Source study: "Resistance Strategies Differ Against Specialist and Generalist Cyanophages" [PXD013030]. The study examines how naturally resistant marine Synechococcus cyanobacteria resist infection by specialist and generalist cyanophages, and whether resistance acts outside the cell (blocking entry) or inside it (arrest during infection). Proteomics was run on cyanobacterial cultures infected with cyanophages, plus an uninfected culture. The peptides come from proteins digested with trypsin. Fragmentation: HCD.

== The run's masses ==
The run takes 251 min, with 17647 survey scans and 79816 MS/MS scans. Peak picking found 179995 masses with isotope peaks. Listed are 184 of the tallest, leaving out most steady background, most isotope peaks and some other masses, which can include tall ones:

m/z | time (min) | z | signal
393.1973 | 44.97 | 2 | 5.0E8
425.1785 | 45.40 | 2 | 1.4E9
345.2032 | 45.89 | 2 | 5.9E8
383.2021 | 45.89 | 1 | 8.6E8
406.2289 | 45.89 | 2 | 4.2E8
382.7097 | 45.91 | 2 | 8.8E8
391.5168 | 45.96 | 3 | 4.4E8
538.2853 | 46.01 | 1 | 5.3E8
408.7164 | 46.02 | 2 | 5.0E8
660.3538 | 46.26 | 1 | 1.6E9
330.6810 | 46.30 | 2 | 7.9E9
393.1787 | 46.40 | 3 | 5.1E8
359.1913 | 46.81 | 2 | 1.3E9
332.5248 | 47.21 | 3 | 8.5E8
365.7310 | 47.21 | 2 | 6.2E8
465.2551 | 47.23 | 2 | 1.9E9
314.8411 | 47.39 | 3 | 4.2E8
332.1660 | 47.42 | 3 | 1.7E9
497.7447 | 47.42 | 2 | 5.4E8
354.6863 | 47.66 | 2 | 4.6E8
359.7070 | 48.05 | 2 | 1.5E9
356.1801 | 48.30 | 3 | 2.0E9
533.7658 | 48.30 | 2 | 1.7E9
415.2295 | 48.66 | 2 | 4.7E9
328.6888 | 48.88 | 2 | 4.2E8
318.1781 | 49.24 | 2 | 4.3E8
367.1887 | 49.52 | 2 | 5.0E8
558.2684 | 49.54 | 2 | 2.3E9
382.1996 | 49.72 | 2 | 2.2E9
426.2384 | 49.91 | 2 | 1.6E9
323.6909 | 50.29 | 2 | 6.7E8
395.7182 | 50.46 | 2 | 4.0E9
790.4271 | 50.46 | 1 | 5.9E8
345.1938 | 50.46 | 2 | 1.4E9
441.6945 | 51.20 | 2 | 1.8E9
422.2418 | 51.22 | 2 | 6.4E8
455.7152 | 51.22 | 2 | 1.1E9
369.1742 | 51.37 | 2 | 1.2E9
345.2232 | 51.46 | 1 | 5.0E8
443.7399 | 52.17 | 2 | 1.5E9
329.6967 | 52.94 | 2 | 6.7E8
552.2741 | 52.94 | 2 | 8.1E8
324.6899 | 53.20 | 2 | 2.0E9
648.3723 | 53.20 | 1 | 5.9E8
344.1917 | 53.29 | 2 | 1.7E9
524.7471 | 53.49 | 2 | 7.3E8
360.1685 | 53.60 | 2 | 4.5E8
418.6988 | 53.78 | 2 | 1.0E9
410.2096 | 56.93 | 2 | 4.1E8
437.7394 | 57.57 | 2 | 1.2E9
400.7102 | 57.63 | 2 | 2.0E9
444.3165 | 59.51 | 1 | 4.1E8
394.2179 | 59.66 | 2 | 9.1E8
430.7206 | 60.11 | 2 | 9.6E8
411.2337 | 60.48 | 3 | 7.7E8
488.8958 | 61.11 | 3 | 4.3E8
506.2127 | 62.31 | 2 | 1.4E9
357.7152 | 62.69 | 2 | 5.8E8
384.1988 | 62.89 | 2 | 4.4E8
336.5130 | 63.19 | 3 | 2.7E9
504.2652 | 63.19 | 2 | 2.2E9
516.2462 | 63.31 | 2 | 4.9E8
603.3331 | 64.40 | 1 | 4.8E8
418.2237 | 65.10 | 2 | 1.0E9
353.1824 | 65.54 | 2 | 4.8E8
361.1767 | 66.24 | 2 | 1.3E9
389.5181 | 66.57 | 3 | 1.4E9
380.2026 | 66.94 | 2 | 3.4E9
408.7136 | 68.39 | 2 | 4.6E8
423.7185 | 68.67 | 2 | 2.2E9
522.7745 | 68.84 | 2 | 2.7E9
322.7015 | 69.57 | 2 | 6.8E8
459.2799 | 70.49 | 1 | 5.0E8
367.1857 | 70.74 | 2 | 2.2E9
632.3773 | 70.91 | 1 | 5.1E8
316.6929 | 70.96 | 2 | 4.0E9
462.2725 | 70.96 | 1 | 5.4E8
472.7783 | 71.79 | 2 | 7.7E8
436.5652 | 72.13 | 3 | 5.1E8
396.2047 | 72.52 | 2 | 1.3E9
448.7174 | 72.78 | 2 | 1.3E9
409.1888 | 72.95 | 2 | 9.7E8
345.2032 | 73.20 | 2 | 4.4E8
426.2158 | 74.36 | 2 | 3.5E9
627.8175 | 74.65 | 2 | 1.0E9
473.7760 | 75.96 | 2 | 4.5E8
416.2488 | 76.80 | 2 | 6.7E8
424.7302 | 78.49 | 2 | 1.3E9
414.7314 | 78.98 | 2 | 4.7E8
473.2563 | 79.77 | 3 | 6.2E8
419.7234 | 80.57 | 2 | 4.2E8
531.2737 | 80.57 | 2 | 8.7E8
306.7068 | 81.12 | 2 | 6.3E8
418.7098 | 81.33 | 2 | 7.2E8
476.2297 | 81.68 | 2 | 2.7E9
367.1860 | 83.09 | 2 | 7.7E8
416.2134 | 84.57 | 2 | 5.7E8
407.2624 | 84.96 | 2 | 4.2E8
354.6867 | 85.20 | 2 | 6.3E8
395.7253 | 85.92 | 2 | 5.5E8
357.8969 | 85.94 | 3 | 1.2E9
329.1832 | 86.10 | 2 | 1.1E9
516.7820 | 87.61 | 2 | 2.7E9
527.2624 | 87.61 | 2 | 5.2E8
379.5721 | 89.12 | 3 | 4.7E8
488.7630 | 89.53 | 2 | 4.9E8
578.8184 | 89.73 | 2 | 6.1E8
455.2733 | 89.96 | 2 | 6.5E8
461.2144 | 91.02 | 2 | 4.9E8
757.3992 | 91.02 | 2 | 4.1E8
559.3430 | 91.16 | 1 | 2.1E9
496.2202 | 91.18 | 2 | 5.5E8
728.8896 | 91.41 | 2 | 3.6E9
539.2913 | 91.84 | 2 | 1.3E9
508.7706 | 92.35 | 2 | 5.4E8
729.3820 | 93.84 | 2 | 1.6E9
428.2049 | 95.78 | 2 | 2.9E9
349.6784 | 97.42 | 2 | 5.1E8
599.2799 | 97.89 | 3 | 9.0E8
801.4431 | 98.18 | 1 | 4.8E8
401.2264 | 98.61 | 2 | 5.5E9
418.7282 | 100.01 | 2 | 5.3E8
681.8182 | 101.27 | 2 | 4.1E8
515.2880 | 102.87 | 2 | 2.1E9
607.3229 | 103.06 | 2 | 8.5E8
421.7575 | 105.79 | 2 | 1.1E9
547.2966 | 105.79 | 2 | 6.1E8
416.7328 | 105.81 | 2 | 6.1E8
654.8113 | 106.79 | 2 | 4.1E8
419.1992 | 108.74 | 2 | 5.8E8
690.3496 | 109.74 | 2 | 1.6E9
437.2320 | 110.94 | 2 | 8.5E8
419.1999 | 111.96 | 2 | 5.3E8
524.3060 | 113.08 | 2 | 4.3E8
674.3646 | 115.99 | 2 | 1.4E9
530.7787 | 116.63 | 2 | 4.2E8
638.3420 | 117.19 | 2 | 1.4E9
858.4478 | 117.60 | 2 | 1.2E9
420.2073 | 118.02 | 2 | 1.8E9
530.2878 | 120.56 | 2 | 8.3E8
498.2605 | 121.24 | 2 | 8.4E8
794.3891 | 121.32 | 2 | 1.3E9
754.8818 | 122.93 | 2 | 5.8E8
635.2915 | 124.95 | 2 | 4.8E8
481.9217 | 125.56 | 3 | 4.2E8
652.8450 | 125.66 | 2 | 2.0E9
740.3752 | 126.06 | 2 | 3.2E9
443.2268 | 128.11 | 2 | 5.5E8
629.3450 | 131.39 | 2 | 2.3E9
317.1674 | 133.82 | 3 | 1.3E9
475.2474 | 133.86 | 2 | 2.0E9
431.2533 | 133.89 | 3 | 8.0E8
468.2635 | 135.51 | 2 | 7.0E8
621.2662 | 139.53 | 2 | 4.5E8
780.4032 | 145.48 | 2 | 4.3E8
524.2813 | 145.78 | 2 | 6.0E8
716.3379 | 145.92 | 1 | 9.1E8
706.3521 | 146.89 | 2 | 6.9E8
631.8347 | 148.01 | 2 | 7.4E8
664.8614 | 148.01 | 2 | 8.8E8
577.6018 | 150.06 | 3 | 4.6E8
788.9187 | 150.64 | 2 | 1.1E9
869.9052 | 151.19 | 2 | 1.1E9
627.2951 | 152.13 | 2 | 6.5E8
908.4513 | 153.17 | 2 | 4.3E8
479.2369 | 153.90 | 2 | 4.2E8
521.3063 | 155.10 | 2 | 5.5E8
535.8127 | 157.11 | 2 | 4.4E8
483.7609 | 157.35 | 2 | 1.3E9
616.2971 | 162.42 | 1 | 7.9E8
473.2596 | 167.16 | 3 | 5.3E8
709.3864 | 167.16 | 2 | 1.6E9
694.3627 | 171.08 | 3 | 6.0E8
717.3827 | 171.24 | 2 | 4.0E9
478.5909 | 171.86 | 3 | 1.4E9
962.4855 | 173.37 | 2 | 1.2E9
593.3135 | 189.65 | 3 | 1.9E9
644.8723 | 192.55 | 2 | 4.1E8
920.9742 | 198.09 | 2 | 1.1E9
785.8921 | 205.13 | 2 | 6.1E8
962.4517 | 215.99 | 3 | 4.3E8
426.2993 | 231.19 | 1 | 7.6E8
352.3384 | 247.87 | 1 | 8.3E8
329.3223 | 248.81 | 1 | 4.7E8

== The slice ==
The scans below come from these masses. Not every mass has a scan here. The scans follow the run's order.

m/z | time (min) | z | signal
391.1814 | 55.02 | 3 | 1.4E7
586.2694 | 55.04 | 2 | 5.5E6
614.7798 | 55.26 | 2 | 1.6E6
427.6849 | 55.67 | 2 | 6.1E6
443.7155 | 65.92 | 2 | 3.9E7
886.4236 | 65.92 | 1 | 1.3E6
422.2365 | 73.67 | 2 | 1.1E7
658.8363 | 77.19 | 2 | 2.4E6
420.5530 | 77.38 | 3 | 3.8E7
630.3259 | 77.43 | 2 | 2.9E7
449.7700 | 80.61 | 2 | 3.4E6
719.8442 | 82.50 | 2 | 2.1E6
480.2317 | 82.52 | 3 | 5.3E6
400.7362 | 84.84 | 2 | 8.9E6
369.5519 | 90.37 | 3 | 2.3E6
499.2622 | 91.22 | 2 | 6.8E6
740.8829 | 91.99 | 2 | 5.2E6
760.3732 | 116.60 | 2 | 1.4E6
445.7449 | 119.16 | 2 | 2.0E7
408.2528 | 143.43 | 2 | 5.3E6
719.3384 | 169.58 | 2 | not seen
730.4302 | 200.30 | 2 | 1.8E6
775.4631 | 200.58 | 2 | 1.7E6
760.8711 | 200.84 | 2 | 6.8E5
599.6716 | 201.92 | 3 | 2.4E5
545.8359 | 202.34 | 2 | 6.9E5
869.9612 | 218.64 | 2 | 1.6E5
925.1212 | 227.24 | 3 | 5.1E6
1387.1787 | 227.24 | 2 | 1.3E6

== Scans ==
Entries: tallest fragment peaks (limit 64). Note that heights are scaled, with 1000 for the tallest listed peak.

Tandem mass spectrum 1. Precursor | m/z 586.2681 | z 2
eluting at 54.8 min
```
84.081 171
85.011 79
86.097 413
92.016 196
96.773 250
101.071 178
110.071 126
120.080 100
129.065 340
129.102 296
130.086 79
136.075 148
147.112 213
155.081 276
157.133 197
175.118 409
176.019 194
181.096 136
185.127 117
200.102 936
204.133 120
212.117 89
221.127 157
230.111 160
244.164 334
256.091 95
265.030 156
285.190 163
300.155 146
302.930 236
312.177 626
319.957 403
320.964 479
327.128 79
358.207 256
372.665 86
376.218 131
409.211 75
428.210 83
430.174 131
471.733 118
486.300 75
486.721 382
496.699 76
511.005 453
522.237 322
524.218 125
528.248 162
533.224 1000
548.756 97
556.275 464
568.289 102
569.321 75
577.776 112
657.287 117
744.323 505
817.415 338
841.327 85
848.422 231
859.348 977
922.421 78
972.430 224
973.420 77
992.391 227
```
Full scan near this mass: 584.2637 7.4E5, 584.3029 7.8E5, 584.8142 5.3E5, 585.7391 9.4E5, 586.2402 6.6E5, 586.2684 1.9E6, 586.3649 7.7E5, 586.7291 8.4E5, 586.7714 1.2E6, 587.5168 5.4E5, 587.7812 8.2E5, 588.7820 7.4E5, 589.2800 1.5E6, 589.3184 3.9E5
Labelled peaks: y1 +R 175.118 | y2 +H 312.177 | y4 +TD 528.248 | y5 +E 657.287 | y6 +S 744.323 | y6++ 372.665 | y7 +D 859.348 | y7++ 430.174 | y8 +L 972.430 | y8++ 486.721 | y9++ +A 522.237 | b2 +GA 129.065 | b3 +A 200.102 | b5 +LD 428.210 | y7-H2O 841.327 | y10-H2O++ 548.756 | a2 101.071 | internal AL-CO 157.133 | internal AL 185.127 | internal ALD 300.155 | Imm-L/I 86.097 | Imm-H 110.071
ID: GAALDSETDHR (0.99)

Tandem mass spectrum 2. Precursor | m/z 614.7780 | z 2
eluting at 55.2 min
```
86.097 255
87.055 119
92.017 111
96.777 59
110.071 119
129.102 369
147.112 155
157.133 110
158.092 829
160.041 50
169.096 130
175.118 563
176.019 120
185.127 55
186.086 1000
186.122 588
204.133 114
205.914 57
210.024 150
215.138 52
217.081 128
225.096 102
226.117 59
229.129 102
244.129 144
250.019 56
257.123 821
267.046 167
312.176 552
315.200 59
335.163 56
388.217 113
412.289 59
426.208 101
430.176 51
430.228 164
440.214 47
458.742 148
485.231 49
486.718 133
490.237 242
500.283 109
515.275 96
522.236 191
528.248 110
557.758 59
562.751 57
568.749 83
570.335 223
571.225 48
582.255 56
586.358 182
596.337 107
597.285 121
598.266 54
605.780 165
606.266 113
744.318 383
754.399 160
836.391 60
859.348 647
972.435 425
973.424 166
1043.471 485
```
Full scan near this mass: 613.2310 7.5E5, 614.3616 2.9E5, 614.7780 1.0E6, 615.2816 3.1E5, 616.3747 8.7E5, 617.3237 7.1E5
Relative to scan 1, the neutral mass is about 57.02 Da heavier. Recurring here: scan 1's y2, y4, y6, y7, y7++, y8, y8++ and y9++. Shifted by that mass: that scan's b2 to 186.086, b3 to 257.123, b5 to 485.231.
Labelled peaks: y1 +R 175.118 | y2 +H 312.176 | y4 +TD 528.248 | y6 +SE 744.318 | y7 +D 859.348 | y7++ 430.176 | y8 +L 972.435 | y8++ 486.718 | y9 +A 1043.471 | y9++ 522.236 | y10++ +A 557.758 | b2 +[+57.0215]-GA 186.086 | b3 +A 257.123 | b5 +LD 485.231 | a1 87.055 | a2 158.092 | a3 229.129 | precursor-H2O++ 605.780 | precursor-NH3++ 606.266 | internal AL-CO 157.133 | internal AL 185.127 | internal SE 217.081 | Imm-L/I 86.097 | Imm-H 110.071
ID: [+57.0215]-GAALDSETDHR (0.85)

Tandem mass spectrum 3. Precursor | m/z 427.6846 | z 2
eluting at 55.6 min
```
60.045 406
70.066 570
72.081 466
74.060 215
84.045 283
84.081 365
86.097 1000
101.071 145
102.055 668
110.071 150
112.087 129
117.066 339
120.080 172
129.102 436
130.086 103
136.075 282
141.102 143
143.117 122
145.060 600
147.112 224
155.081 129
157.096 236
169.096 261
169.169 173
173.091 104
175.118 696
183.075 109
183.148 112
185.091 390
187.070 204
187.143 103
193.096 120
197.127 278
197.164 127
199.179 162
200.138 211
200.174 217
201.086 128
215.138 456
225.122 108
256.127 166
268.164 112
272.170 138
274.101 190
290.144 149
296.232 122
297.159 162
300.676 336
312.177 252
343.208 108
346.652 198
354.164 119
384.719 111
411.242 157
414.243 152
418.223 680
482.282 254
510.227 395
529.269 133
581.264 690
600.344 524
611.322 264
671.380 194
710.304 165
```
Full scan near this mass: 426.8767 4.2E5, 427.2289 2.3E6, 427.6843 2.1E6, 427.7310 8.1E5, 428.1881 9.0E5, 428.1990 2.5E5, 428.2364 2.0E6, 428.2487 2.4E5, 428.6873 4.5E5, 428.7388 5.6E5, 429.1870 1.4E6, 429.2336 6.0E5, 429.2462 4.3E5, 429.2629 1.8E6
Labelled peaks: -
ID: no reliable match

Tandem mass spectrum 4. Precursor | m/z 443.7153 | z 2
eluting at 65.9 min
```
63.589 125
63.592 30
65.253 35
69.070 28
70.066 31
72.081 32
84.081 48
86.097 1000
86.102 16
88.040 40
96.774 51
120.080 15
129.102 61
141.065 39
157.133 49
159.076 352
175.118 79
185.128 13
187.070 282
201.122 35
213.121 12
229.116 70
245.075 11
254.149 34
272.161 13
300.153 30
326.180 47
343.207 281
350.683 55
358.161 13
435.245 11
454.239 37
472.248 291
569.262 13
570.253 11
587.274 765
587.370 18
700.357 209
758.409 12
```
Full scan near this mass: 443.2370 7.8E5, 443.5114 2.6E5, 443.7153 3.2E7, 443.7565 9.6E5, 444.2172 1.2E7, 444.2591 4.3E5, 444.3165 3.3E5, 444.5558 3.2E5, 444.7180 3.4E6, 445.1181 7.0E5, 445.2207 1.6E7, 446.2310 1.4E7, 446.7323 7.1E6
Labelled peaks: y1 +R 175.118 | y3 +PA 343.207 | y4 +E 472.248 | y5 +D 587.274 | y6 +I 700.357 | y6++ 350.683 | b2 +DA 187.070 | b3 +I 300.153 | y3-NH3 326.180 | y4-H2O 454.239 | y5-H2O 569.262 | y5-NH3 570.253 | a1 88.040 | a2 159.076 | a3 272.161 | internal AI-CO 157.133 | internal AI 185.128 | internal ID-CO 201.122 | internal ID 229.116 | internal DE 245.075 | internal IDE 358.161 | Imm-P 70.066 | Imm-L/I 86.097
ID: DAIDEPAR (0.99)

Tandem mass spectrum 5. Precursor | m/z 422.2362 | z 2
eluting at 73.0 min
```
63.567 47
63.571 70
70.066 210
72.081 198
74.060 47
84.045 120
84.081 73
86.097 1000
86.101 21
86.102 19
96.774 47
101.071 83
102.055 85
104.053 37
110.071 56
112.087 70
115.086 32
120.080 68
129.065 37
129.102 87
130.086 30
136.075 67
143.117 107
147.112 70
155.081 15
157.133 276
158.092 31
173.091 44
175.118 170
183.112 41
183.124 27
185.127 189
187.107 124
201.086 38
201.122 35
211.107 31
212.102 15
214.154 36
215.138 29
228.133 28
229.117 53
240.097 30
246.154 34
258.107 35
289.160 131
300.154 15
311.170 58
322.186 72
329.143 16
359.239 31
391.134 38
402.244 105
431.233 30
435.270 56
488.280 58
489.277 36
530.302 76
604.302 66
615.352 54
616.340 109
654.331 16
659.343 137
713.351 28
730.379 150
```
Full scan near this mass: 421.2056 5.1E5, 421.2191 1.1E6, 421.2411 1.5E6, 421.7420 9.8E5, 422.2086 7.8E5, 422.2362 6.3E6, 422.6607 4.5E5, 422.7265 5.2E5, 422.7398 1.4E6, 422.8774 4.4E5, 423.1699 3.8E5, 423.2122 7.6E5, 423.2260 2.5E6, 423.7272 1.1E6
Labelled peaks: y1 +R 175.118 | y3 +GG 289.160 | y4 +L 402.244 | y5 +Q 530.302 | y6 +E 659.343 | y7 +A 730.379 | b2 +LA 185.127 | y1-NH3 158.092 | y7-NH3 713.351 | a2 157.133 | internal AE-CO 173.091 | internal AE 201.086 | internal LGG 228.133 | internal EQ-H2O 240.097 | internal EQ 258.107 | internal AEQ 329.143 | Imm-E-H2O 84.045 | Imm-L/I 86.097 | Imm-Q 101.071 | Imm-E 102.055 | Imm-R-NH3 112.087
ID: LAEQLGGR (0.99)

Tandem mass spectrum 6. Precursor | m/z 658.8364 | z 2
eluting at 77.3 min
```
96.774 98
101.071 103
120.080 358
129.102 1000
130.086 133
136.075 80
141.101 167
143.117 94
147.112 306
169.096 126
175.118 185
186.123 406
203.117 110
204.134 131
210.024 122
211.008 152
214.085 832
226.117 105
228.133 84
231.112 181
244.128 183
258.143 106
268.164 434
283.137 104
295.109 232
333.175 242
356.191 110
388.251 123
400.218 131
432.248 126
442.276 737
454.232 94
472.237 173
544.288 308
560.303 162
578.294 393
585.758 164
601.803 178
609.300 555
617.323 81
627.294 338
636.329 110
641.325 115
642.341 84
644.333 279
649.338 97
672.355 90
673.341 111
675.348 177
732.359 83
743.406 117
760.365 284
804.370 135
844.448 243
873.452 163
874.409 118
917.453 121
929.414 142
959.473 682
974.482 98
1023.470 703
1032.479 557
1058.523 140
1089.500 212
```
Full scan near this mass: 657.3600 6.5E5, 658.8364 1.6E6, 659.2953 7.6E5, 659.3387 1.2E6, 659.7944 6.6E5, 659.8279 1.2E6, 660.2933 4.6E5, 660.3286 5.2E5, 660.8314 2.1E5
Labelled peaks: y1 +K 147.112 | y3 +LQ 388.251 | y5 +GD 560.303 | y7 +ED 804.370 | y8 +L 917.453 | y9 +D 1032.479 | y10++ +K[+57.0215] 609.300 | b3 +VK[+57.0215]D 400.218 | b5 +LE 642.341 | b8 +DGD 929.414 | y1-H2O 129.102 | y1-NH3 130.086 | y2-NH3 258.143 | b2-NH3 268.164 | Imm-Q 101.071
ID: VK[+57.0215]DLEDGDLQK (0.40)

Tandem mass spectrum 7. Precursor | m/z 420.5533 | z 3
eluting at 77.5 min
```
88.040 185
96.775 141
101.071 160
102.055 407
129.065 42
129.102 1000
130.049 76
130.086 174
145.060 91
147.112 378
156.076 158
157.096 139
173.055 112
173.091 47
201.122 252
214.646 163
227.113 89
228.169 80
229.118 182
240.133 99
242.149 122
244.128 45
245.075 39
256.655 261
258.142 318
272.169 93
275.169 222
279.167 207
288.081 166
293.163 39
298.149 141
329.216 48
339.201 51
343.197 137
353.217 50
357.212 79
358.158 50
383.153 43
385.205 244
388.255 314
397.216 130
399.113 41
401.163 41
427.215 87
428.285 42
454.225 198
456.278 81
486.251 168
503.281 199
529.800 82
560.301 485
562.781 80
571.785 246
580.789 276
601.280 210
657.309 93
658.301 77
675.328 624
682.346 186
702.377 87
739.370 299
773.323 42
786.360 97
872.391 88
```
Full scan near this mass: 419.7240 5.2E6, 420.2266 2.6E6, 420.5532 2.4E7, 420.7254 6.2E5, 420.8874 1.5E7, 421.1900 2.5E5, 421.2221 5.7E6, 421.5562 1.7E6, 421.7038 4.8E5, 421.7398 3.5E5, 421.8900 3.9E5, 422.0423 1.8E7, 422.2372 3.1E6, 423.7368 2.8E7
Labelled peaks: y1 +K 147.112 | y2 +Q 275.169 | y3 +L 388.255 | y4 +D 503.281 | y5 +G 560.301 | y6 +D 675.328 | y10++ 580.789 | b2 +VK 228.169 | b3 +D 343.197 | b4 +L 456.278 | b5++ +E 293.163 | b8 +DGD 872.391 | y1-H2O 129.102 | y1-NH3 130.086 | y2-NH3 258.142 | y4-NH3 486.251 | y6-H2O 657.309 | y6-NH3 658.301 | y7-H2O 786.360 | y10-H2O++ 571.785 | a4 428.285 | internal DG-CO 145.060 | internal DG 173.055 | internal DL-CO 201.122 | internal DL 229.118 | internal LQ 242.149 | internal KD 244.128 | internal ED 245.075 | internal DGD 288.081 | internal KDL 357.212 | internal DLE 358.158 | internal DGDL 401.163 | Imm-D 88.040 | Imm-Q 101.071 | Imm-E 102.055
ID: VKDLEDGDLQK (0.99)

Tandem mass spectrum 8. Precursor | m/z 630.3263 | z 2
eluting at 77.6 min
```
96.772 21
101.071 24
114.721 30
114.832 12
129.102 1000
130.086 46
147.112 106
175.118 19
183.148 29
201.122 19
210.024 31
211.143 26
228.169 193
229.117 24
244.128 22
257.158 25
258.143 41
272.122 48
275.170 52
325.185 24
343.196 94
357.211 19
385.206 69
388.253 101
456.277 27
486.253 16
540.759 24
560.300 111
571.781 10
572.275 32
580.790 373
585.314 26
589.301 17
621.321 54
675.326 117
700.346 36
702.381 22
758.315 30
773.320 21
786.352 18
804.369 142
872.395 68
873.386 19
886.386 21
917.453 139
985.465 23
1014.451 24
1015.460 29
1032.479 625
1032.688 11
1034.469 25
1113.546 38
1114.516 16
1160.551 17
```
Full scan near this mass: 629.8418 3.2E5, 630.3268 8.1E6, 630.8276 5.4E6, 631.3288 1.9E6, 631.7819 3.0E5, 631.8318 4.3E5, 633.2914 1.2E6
The same neutral mass as scan 7, at another charge and at about the same time. Shared peaks include that scan's b4, b8, y1, y2, y3, y5, y6 and y10++.
Labelled peaks: y1 +K 147.112 | y2 +Q 275.170 | y3 +L 388.253 | y5 +GD 560.300 | y6 +D 675.326 | y7 +E 804.369 | y8 +L 917.453 | y9 +D 1032.479 | y10++ +K 580.790 | b2 +VK 228.169 | b3 +D 343.196 | b4 +L 456.277 | b6 +ED 700.346 | b8 +GD 872.395 | b10 +LQ 1113.546 | y1-H2O 129.102 | y1-NH3 130.086 | y2-H2O 257.158 | y2-NH3 258.143 | y4-NH3 486.253 | y7-H2O 786.352 | y9-NH3 1015.460 | y10-H2O++ 571.781 | y10-NH3++ 572.275 | b2-NH3 211.143 | b3-H2O 325.185 | precursor-H2O++ 621.321 | internal DL-CO 201.122 | internal DL 229.117 | internal KD 244.128 | internal KDL 357.211 | Imm-Q 101.071
ID: VKDLEDGDLQK (0.99)

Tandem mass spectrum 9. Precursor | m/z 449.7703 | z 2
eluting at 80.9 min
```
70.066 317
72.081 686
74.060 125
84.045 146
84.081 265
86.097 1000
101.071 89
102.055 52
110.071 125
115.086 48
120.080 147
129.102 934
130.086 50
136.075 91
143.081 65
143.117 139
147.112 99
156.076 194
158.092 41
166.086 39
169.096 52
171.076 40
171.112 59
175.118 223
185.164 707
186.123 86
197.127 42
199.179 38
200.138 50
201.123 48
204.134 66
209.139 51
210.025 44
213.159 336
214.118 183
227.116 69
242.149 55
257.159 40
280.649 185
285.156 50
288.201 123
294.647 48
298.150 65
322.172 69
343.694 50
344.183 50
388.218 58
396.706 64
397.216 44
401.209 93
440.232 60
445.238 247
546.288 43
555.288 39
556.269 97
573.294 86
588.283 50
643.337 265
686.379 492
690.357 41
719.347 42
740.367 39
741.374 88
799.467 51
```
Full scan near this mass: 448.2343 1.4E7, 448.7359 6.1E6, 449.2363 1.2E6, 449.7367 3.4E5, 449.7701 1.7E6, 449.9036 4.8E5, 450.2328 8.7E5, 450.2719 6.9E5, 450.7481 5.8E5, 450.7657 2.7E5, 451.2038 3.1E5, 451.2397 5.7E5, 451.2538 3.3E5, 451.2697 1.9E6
Labelled peaks: y1 +K 147.112 | y2 +G 204.134 | y4 +PS 388.218 | y5 +G 445.238 | y6 +Q 573.294 | y7 +L 686.379 | y7++ 343.694 | y8 +I 799.467 | b2 +VI 213.159 | y1-H2O 129.102 | y1-NH3 130.086 | y2-H2O 186.123 | y5-H2O++ 214.118 | y6-H2O 555.288 | y6-NH3 556.269 | a2 185.164 | internal LQ 242.149 | Imm-P 70.066 | Imm-V 72.081 | Imm-Q-NH3 84.045 | Imm-K-NH3 84.081 | Imm-L/I 86.097 | Imm-Q 101.071
ID: VILQGPSGK (0.99)

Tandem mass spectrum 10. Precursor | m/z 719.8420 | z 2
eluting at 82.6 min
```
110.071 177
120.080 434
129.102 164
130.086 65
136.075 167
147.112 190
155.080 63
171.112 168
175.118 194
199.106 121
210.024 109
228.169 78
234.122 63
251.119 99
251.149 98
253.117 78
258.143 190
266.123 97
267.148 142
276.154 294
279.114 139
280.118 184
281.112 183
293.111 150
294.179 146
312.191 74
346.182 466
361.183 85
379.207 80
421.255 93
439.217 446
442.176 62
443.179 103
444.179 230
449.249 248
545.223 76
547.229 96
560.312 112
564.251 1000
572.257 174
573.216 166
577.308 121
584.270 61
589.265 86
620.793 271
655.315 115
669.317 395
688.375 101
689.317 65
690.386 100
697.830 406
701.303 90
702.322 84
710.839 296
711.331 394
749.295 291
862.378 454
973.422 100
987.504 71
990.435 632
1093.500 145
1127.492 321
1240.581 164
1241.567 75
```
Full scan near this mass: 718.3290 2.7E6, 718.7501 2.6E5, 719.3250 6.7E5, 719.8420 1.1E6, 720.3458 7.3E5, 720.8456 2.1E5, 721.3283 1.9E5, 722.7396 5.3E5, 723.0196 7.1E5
Labelled peaks: y1 +R 175.118 | y4 +GGG 346.182 | y6 +QD 589.265 | y7 +C[+57.0215] 749.295 | y8 +L 862.378 | y9 +Q 990.435 | y10 +H 1127.492 | y10++ 564.251 | y11 +L 1240.581 | y11++ 620.793 | y12++ +P 669.317 | b2 +TP 199.106 | b3 +L 312.191 | b4 +H 449.249 | b5 +Q 577.308 | b6 +L 690.386 | b9 +C[+57.0215]QD 1093.500 | y5-NH3 444.179 | b3-H2O 294.179 | a2 171.112 | a4 421.255 | precursor-H2O++ 710.839 | precursor-NH3++ 711.331 | internal LH 251.149 | internal HQ 266.123 | internal LHQ 379.207 | Imm-H 110.071
ID: TPLHQLC[+57.0215]QDGGGR (0.99)

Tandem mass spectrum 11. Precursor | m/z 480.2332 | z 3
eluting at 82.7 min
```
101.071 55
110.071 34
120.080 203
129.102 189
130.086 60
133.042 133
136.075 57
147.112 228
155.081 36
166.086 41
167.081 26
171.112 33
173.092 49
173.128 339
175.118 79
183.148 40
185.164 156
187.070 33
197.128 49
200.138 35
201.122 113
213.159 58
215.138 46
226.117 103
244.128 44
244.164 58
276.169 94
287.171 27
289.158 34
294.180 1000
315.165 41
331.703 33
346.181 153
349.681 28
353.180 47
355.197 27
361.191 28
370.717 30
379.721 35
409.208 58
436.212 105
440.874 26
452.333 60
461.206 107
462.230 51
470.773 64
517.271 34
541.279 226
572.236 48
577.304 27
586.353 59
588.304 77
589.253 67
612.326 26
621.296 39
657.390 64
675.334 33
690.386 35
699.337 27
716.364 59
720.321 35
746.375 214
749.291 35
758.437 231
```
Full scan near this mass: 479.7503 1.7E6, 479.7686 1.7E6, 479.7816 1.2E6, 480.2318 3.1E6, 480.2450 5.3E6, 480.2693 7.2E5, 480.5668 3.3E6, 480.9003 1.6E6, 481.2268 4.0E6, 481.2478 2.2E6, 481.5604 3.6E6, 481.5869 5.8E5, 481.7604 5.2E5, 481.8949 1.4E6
The same neutral mass as scan 10, at another charge and at about the same time. Recurring here: scan 10's b5, b6, y1, y4 and y7.
Labelled peaks: y1 +R 175.118 | y3 +GG 289.158 | y4 +G 346.181 | y5 +D 461.206 | y7 +C[+57.0215]Q 749.291 | b5 577.304 | b6 +L 690.386 | y6-NH3 572.236 | b3-H2O 294.180 | a2 171.112 | Imm-Q 101.071 | Imm-H 110.071 | Imm-C(cam) 133.042
ID: TPLHQLC[+57.0215]QDGGGR (0.99)

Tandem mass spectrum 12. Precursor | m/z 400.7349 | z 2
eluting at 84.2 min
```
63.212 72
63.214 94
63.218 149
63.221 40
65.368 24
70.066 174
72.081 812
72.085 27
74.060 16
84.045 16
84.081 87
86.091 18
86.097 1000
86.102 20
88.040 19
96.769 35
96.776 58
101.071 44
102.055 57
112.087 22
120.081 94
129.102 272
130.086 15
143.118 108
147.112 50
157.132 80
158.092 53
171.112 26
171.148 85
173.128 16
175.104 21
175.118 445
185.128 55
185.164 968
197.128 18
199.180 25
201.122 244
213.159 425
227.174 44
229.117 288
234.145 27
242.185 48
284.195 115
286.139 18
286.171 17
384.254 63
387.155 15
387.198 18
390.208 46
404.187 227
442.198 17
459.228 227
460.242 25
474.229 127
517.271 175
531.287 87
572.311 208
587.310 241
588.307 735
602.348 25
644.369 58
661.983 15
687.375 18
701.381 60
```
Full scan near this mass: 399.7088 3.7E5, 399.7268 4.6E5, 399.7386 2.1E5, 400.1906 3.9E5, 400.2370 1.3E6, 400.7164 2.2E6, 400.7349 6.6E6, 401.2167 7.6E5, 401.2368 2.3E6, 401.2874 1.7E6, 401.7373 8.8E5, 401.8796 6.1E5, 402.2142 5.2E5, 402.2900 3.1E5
Labelled peaks: y1 +R 175.118 | y4 +GGD 404.187 | y5 +I 517.271 | y6 +A 588.307 | b2 +VI 213.159 | b3 +A 284.195 | y1-NH3 158.092 | a2 185.164 | internal IG-CO 143.118 | internal IA-CO 157.132 | internal IG 171.112 | internal IA 185.128 | Imm-V 72.081 | Imm-L/I 86.097 | Imm-D 88.040 | Imm-R-NH3 112.087
ID: VIAIGGDR (0.95)

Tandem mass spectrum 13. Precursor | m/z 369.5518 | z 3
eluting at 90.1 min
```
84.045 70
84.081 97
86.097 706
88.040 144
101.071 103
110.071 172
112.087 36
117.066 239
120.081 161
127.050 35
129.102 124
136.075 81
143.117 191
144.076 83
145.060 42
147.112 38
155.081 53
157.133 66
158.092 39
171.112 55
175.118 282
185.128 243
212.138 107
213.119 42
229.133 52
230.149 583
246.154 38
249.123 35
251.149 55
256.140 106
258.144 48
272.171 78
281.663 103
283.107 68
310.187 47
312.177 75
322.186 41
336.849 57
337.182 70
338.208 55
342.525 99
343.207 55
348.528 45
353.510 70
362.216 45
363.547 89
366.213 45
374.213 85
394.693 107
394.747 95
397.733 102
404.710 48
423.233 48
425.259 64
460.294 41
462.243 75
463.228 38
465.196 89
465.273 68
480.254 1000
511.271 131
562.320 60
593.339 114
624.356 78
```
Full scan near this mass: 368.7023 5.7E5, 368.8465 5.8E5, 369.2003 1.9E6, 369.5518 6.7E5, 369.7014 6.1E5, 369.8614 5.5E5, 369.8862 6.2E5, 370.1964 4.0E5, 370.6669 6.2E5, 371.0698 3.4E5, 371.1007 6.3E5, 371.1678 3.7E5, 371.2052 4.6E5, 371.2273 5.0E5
Labelled peaks: y1 +R 175.118 | y2 +A 246.154 | y3 +Q 374.213 | y4 +H 511.271 | y4++ 256.140 | y5 +L 624.356 | y6++ +V 362.216 | y7++ +A 397.733 | y1-NH3 158.092 | b4-H2O 366.213 | a1 101.071 | precursor-H2O+++ 363.547 | Imm-Q-NH3 84.045 | Imm-L/I 86.097 | Imm-H 110.071 | Imm-R-NH3 112.087
ID: QALAVLHQAR (0.99)

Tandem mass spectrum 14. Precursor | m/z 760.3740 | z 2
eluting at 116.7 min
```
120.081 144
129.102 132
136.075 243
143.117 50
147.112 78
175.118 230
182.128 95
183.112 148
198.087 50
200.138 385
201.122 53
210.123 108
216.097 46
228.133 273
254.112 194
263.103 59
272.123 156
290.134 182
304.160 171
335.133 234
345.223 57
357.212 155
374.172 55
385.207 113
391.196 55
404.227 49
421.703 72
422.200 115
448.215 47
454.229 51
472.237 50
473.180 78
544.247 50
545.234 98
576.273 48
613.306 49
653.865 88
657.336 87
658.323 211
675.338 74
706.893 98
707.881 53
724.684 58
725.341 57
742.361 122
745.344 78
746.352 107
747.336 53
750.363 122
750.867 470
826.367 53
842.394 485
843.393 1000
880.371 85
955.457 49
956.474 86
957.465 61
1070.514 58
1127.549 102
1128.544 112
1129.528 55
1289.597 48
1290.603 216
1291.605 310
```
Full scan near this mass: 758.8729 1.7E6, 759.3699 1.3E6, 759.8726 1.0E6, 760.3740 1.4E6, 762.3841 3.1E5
Labelled peaks: -
ID: unassigned

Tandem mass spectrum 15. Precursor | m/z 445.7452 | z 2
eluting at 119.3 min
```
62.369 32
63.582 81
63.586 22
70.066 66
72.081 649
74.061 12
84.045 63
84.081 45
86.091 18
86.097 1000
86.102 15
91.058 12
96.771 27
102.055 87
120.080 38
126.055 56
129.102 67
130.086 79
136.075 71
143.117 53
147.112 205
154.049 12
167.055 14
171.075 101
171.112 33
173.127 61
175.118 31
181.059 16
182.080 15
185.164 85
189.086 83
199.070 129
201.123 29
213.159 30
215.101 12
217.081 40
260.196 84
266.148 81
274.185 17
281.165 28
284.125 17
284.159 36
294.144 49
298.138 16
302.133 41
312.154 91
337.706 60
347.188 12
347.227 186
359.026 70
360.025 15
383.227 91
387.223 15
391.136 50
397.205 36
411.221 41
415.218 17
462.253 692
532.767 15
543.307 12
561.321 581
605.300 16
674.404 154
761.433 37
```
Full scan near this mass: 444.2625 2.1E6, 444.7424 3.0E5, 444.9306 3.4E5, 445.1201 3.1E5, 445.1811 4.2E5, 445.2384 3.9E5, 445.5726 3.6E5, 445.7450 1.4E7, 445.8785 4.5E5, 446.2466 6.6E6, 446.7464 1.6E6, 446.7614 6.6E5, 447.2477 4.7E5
Labelled peaks: y1 +K 147.112 | y2 +I 260.196 | y3 +S 347.227 | y4 +D 462.253 | y5 +V 561.321 | y5++ 281.165 | y6 +L 674.404 | y6++ 337.706 | y7 +S 761.433 | b2 +ES 217.081 | y1-H2O 129.102 | y1-NH3 130.086 | y5-H2O 543.307 | b2-H2O 199.070 | b3-H2O 312.154 | b4-H2O 411.221 | a1 102.055 | a2 189.086 | internal SL-CO 173.127 | internal LV-CO 185.164 | internal SL 201.123 | internal LV 213.159 | internal VD 215.101 | internal VDS-H2O 284.125 | internal VDS 302.133 | internal SLVD 415.218 | Imm-V 72.081 | Imm-E-H2O 84.045 | Imm-K-NH3 84.081 | Imm-L/I 86.097
ID: ESLVDSIK (0.99)

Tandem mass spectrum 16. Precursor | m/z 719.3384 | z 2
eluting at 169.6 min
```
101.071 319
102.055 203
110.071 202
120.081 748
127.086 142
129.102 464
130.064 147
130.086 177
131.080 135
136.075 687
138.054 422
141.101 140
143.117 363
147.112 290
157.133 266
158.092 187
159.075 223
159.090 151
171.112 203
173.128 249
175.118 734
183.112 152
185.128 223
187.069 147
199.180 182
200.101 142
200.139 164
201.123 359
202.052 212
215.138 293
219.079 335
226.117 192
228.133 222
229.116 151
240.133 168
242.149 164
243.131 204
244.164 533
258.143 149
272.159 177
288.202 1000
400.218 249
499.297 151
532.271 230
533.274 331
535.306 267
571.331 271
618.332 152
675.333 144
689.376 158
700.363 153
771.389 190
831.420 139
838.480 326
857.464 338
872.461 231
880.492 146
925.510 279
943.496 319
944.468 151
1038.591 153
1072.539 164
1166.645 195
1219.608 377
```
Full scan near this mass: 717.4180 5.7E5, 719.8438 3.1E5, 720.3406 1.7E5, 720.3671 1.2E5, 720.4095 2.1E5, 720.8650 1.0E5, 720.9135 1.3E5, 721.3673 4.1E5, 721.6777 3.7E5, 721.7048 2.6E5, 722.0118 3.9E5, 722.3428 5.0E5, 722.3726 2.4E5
Labelled peaks: y1 +R 175.118 | y2 +L 288.202 | y4 +PW 571.331 | y7 +TAE 872.461 | y8 +A 943.496 | y9 +E 1072.539 | y10 +F 1219.608 | b2 +AM[+15.9949] 219.079 | y1-NH3 158.092 | Imm-E 102.055 | Imm-F 120.081 | Imm-W 159.090
ID: AM[+15.9949]FEATAEPWLR (0.90)

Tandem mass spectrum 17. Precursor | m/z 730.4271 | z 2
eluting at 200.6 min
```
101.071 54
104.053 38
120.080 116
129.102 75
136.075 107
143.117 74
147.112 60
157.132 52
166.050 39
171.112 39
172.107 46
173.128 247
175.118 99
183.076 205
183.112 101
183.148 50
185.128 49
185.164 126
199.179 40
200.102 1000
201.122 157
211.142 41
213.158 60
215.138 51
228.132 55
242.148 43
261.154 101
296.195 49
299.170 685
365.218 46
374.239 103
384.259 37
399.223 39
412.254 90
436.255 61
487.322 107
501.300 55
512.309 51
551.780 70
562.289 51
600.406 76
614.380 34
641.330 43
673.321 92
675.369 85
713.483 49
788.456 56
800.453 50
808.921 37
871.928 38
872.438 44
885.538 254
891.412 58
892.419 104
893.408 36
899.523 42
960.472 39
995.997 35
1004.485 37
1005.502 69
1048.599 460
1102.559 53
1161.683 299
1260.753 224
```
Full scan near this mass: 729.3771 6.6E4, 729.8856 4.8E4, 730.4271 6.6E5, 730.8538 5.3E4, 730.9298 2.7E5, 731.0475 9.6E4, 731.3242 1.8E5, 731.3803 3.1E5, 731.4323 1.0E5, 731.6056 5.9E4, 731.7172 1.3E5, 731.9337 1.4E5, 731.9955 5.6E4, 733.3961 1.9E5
Labelled peaks: y1 +K 147.112 | y2 +N 261.154 | y3 +L 374.239 | y4 +L 487.322 | y5 +L 600.406 | y6 +I 713.483 | y8 +GD 885.538 | y9 +Y 1048.599 | y10 +I 1161.683 | y11 +V 1260.753 | b2 +AQ 200.102 | b3 +V 299.170 | b4 +I 412.254 | y1-H2O 129.102 | b2-NH3 183.076 | a2 172.107 | a4 384.259 | internal VI-CO 185.164 | internal VI 213.158 | internal QV 228.132 | internal GDIL 399.223 | Imm-Q 101.071 | Imm-Y 136.075
ID: AQVIYGDILLLNK (0.99)

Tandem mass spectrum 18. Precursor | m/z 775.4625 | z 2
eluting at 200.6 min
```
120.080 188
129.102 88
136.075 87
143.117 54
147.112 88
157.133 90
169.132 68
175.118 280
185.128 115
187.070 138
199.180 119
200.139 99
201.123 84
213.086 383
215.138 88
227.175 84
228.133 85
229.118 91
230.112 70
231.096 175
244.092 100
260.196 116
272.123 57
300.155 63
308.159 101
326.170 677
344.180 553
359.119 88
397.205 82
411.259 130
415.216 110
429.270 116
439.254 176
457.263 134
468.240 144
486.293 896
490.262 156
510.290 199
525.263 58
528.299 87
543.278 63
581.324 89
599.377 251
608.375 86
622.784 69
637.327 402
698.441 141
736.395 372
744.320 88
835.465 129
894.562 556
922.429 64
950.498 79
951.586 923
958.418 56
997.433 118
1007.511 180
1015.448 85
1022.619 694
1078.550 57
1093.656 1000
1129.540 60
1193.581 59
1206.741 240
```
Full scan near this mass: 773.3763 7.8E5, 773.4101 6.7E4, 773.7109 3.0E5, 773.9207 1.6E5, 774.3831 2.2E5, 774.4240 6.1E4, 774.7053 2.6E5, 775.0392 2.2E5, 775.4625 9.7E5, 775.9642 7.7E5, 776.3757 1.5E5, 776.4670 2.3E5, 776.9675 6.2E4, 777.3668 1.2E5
Labelled peaks: y1 +K 147.112 | y2 +L 260.196 | y4 +PE 486.293 | y5 +L 599.377 | y6 +V 698.441 | y8 +PV 894.562 | y9 +G 951.586 | y10 +A 1022.619 | y11 +A 1093.656 | y12 +I 1206.741 | b2 +ET 231.096 | b3 +L 344.180 | b4 +I 457.263 | b5 +A 528.299 | y1-H2O 129.102 | b2-H2O 213.086 | b3-H2O 326.170 | b4-H2O 439.254 | b5-H2O 510.290 | b6-H2O 581.324 | a4 429.270 | internal IA-CO 157.133 | internal IA 185.128 | internal LI-CO 199.180 | internal TL 215.138 | internal LI 227.175
ID: ETLIAAGPVVLPELK (0.99)

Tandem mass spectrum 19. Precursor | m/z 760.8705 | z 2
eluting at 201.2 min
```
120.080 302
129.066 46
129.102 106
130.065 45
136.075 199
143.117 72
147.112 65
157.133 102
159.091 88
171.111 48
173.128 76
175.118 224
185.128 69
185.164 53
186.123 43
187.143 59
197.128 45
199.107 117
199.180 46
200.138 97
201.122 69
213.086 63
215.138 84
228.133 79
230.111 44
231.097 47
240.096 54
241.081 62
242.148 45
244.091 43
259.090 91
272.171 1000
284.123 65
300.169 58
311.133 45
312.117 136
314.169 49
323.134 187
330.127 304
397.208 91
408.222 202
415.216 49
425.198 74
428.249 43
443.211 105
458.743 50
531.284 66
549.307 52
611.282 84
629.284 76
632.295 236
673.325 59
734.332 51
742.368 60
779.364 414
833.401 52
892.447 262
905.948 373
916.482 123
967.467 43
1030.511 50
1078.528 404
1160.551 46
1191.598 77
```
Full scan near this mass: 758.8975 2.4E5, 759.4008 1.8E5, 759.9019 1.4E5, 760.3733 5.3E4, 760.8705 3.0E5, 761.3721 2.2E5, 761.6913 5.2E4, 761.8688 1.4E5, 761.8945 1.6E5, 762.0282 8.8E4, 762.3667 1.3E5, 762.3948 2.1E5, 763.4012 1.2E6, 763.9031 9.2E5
Labelled peaks: y1 +R 175.118 | y2 +P 272.171 | y6 632.295 | y7 +F 779.364 | y8 +L 892.447 | y9 +W 1078.528 | y10 +I 1191.598 | b2 +EE 259.090 | b3 +A 330.127 | b4 +I 443.211 | b5 +W 629.284 | b6 +L 742.368 | b2-H2O 241.081 | b3-H2O 312.117 | b4-H2O 425.198 | b5-H2O 611.282 | a2 231.097 | a4 415.216 | internal AI-CO 157.133 | internal AI 185.128 | internal DP 213.086 | internal IW 300.169 | internal EAI 314.169 | Imm-F 120.080 | Imm-W 159.091
ID: EEAIWLFGSTDPR (0.99)

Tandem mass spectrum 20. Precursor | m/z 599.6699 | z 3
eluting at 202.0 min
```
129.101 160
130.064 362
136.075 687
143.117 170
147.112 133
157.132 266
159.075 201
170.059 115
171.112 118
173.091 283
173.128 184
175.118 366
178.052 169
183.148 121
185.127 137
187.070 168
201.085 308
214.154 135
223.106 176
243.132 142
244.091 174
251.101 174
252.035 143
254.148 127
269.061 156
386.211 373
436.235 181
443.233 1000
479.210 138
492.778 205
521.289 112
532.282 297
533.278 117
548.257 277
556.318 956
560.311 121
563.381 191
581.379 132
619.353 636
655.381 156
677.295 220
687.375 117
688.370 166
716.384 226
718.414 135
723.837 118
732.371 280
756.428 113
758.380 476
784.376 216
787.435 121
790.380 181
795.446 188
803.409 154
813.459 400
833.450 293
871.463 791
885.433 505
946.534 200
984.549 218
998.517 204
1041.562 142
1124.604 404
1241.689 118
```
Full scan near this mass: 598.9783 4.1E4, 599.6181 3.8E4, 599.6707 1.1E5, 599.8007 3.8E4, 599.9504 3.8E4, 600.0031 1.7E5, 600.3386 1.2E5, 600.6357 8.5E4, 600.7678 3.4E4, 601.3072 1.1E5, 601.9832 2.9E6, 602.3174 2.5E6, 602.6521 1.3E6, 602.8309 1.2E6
Labelled peaks: y1 +R 175.118 | y4 +PGG 386.211 | y5 +G 443.233 | y6 +I 556.318 | y7 +V 655.381 | y8 +T 756.428 | y9 +G 813.459 | b4 532.282 | b6 +PE 758.380 | b7 +L 871.463 | b7++ 436.235 | b8 +I 984.549 | b8++ 492.778 | b9 +G 1041.562 | b9++ 521.289 | b11 +TV 1241.689 | y9-H2O 795.446 | b10-H2O 1124.604 | internal IG-CO 143.117 | internal GT 159.075 | internal IG 171.112 | internal EL 243.132
ID: FRIDPELIGTVIGPGGR (0.99)

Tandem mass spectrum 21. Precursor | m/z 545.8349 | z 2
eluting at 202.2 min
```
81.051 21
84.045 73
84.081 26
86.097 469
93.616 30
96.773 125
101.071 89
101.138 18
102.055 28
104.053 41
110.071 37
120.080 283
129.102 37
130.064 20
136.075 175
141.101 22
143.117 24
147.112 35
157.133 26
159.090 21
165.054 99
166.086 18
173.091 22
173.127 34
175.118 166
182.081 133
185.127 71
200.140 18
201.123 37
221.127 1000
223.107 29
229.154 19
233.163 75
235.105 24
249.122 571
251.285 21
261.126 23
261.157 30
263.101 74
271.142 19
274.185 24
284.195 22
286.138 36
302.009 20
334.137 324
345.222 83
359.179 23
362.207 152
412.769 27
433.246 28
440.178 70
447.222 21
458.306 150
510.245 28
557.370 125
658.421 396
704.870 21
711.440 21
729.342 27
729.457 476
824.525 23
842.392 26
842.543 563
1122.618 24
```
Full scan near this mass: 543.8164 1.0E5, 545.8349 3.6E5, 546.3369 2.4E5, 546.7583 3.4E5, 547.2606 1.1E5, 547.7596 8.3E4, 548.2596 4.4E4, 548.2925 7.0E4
Labelled peaks: y1 +R 175.118 | y2 +V 274.185 | y3 +A 345.222 | y4 +L 458.306 | y5 +V 557.370 | y6 +T 658.421 | y7 +A 729.457 | y8 +L 842.543 | b2 +TF 249.122 | b3 +L 362.207 | b4 +A 433.246 | y7-H2O 711.440 | y8-H2O 824.525 | y8-H2O++ 412.769 | a2 221.127 | internal LA-CO 157.133 | internal AT 173.091 | internal TV-CO 173.127 | internal LA 185.127 | internal TV 201.123 | internal FL-CO 233.163 | internal FL 261.157 | internal VLA 284.195 | Imm-L/I 86.097 | Imm-F 120.080
ID: TFLATVLAVR (0.99)

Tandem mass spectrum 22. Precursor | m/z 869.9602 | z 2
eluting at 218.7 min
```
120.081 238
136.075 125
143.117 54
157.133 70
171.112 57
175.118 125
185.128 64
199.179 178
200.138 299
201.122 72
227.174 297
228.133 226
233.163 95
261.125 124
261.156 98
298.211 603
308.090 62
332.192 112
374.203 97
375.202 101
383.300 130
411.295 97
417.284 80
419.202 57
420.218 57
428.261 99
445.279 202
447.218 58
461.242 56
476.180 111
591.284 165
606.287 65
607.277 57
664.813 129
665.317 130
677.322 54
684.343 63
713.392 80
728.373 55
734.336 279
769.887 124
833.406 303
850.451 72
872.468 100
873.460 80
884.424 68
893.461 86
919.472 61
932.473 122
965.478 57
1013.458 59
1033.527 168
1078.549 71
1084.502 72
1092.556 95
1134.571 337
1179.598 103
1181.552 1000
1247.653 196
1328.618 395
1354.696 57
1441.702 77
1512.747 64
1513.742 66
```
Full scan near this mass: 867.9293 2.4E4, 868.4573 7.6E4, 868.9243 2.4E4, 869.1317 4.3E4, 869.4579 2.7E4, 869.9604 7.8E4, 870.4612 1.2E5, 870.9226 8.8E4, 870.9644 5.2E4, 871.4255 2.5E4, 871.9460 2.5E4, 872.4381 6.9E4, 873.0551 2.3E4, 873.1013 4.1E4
Labelled peaks: y1 +R 175.118 | y5 684.343 | y7 +AE 884.424 | y8 +E 1013.458 | y9 +A 1084.502 | y10 +P 1181.552 | y10++ 591.284 | y11 +F 1328.618 | y11++ 664.813 | y12 +I 1441.702 | y13 +A 1512.747 | b2 +IL 227.174 | b3 +A 298.211 | b4 +I 411.295 | a2 199.179 | a4 383.300 | internal LA-CO 157.133 | internal LA 185.128 | internal AIF 332.192 | internal LAIF 445.279 | Imm-F 120.081 | Imm-Y 136.075 | y11++ M+1 665.317 | y13 M+1 1513.742
ID: ILAIFPAEAEFYAQR (0.99)

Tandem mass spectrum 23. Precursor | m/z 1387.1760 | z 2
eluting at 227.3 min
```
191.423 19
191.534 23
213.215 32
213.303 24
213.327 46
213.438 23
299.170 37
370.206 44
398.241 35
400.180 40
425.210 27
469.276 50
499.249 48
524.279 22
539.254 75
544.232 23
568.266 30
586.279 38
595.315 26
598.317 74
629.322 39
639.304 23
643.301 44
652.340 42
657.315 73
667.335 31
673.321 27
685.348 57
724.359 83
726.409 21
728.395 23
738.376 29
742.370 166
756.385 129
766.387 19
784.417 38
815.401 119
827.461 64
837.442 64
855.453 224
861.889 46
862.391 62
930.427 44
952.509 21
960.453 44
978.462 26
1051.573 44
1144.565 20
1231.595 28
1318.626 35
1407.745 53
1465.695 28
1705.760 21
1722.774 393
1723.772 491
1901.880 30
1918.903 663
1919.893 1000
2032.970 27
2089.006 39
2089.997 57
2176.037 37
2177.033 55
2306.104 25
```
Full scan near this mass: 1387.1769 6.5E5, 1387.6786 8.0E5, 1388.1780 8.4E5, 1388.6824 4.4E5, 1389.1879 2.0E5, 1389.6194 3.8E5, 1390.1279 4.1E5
Labelled peaks: y3 +SYR 425.210 | y4 +N 539.254 | y5 +I 652.340 | y6 +Y 815.401 | y7 +D 930.427 | y9 +TL 1144.565 | y10 +S 1231.595 | y11 +S 1318.626 | y12 +F 1465.695 | y14 +PC[+57.0215] 1722.774 | y14++ 861.889 | y16 +PV 1918.903 | y18 +GI 2089.006 | y19 +S 2176.037 | b5 398.241 | b6 +A 469.276 | b7 +E 598.317 | b8 +S 685.348 | b9 +G 742.370 | b10 +I 855.453 | b11 +P 952.509 | b12 +V 1051.573 | y14-NH3 1705.760 | y16-NH3 1901.880 | b8-H2O 667.335 | b9-H2O 724.359 | b10-H2O 837.442 | a10 827.461 | internal VAGA 299.170 | y14++ M+1 862.391 | y14 M+1 1723.772 | y16 M+1 1919.893 | y18 M+1 2089.997 | y19 M+1 2177.033
ID: VVAGAAESGIPVPC[+57.0215]FSSTLDYINSYR (0.99)

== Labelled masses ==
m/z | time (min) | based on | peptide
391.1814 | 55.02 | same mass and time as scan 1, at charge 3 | GAALDSETDHR
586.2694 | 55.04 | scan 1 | GAALDSETDHR
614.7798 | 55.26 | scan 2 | [+57.0215]-GAALDSETDHR
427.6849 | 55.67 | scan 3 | unlabelled
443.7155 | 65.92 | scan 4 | DAIDEPAR
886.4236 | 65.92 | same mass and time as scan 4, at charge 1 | DAIDEPAR
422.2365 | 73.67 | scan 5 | LAEQLGGR
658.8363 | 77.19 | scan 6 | VK[+57.0215]DLEDGDLQK (only a guess)
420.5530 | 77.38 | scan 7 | VKDLEDGDLQK
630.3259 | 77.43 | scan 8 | VKDLEDGDLQK
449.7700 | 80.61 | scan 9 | VILQGPSGK
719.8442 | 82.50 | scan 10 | TPLHQLC[+57.0215]QDGGGR
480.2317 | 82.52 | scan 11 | TPLHQLC[+57.0215]QDGGGR
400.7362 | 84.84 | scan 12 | VIAIGGDR
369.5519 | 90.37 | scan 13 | QALAVLHQAR
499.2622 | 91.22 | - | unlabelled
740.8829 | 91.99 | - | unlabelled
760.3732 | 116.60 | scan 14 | unlabelled
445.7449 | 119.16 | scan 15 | ESLVDSIK
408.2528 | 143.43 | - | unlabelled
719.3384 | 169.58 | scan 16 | AM[+15.9949]FEATAEPWLR
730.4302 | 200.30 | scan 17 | AQVIYGDILLLNK
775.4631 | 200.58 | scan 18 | ETLIAAGPVVLPELK
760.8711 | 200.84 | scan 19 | EEAIWLFGSTDPR
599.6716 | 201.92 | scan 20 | FRIDPELIGTVIGPGGR
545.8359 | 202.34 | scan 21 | TFLATVLAVR
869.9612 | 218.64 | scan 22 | ILAIFPAEAEFYAQR
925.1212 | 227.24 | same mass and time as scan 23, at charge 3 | VVAGAAESGIPVPC[+57.0215]FSSTLDYINSYR
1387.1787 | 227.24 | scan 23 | VVAGAAESGIPVPC[+57.0215]FSSTLDYINSYR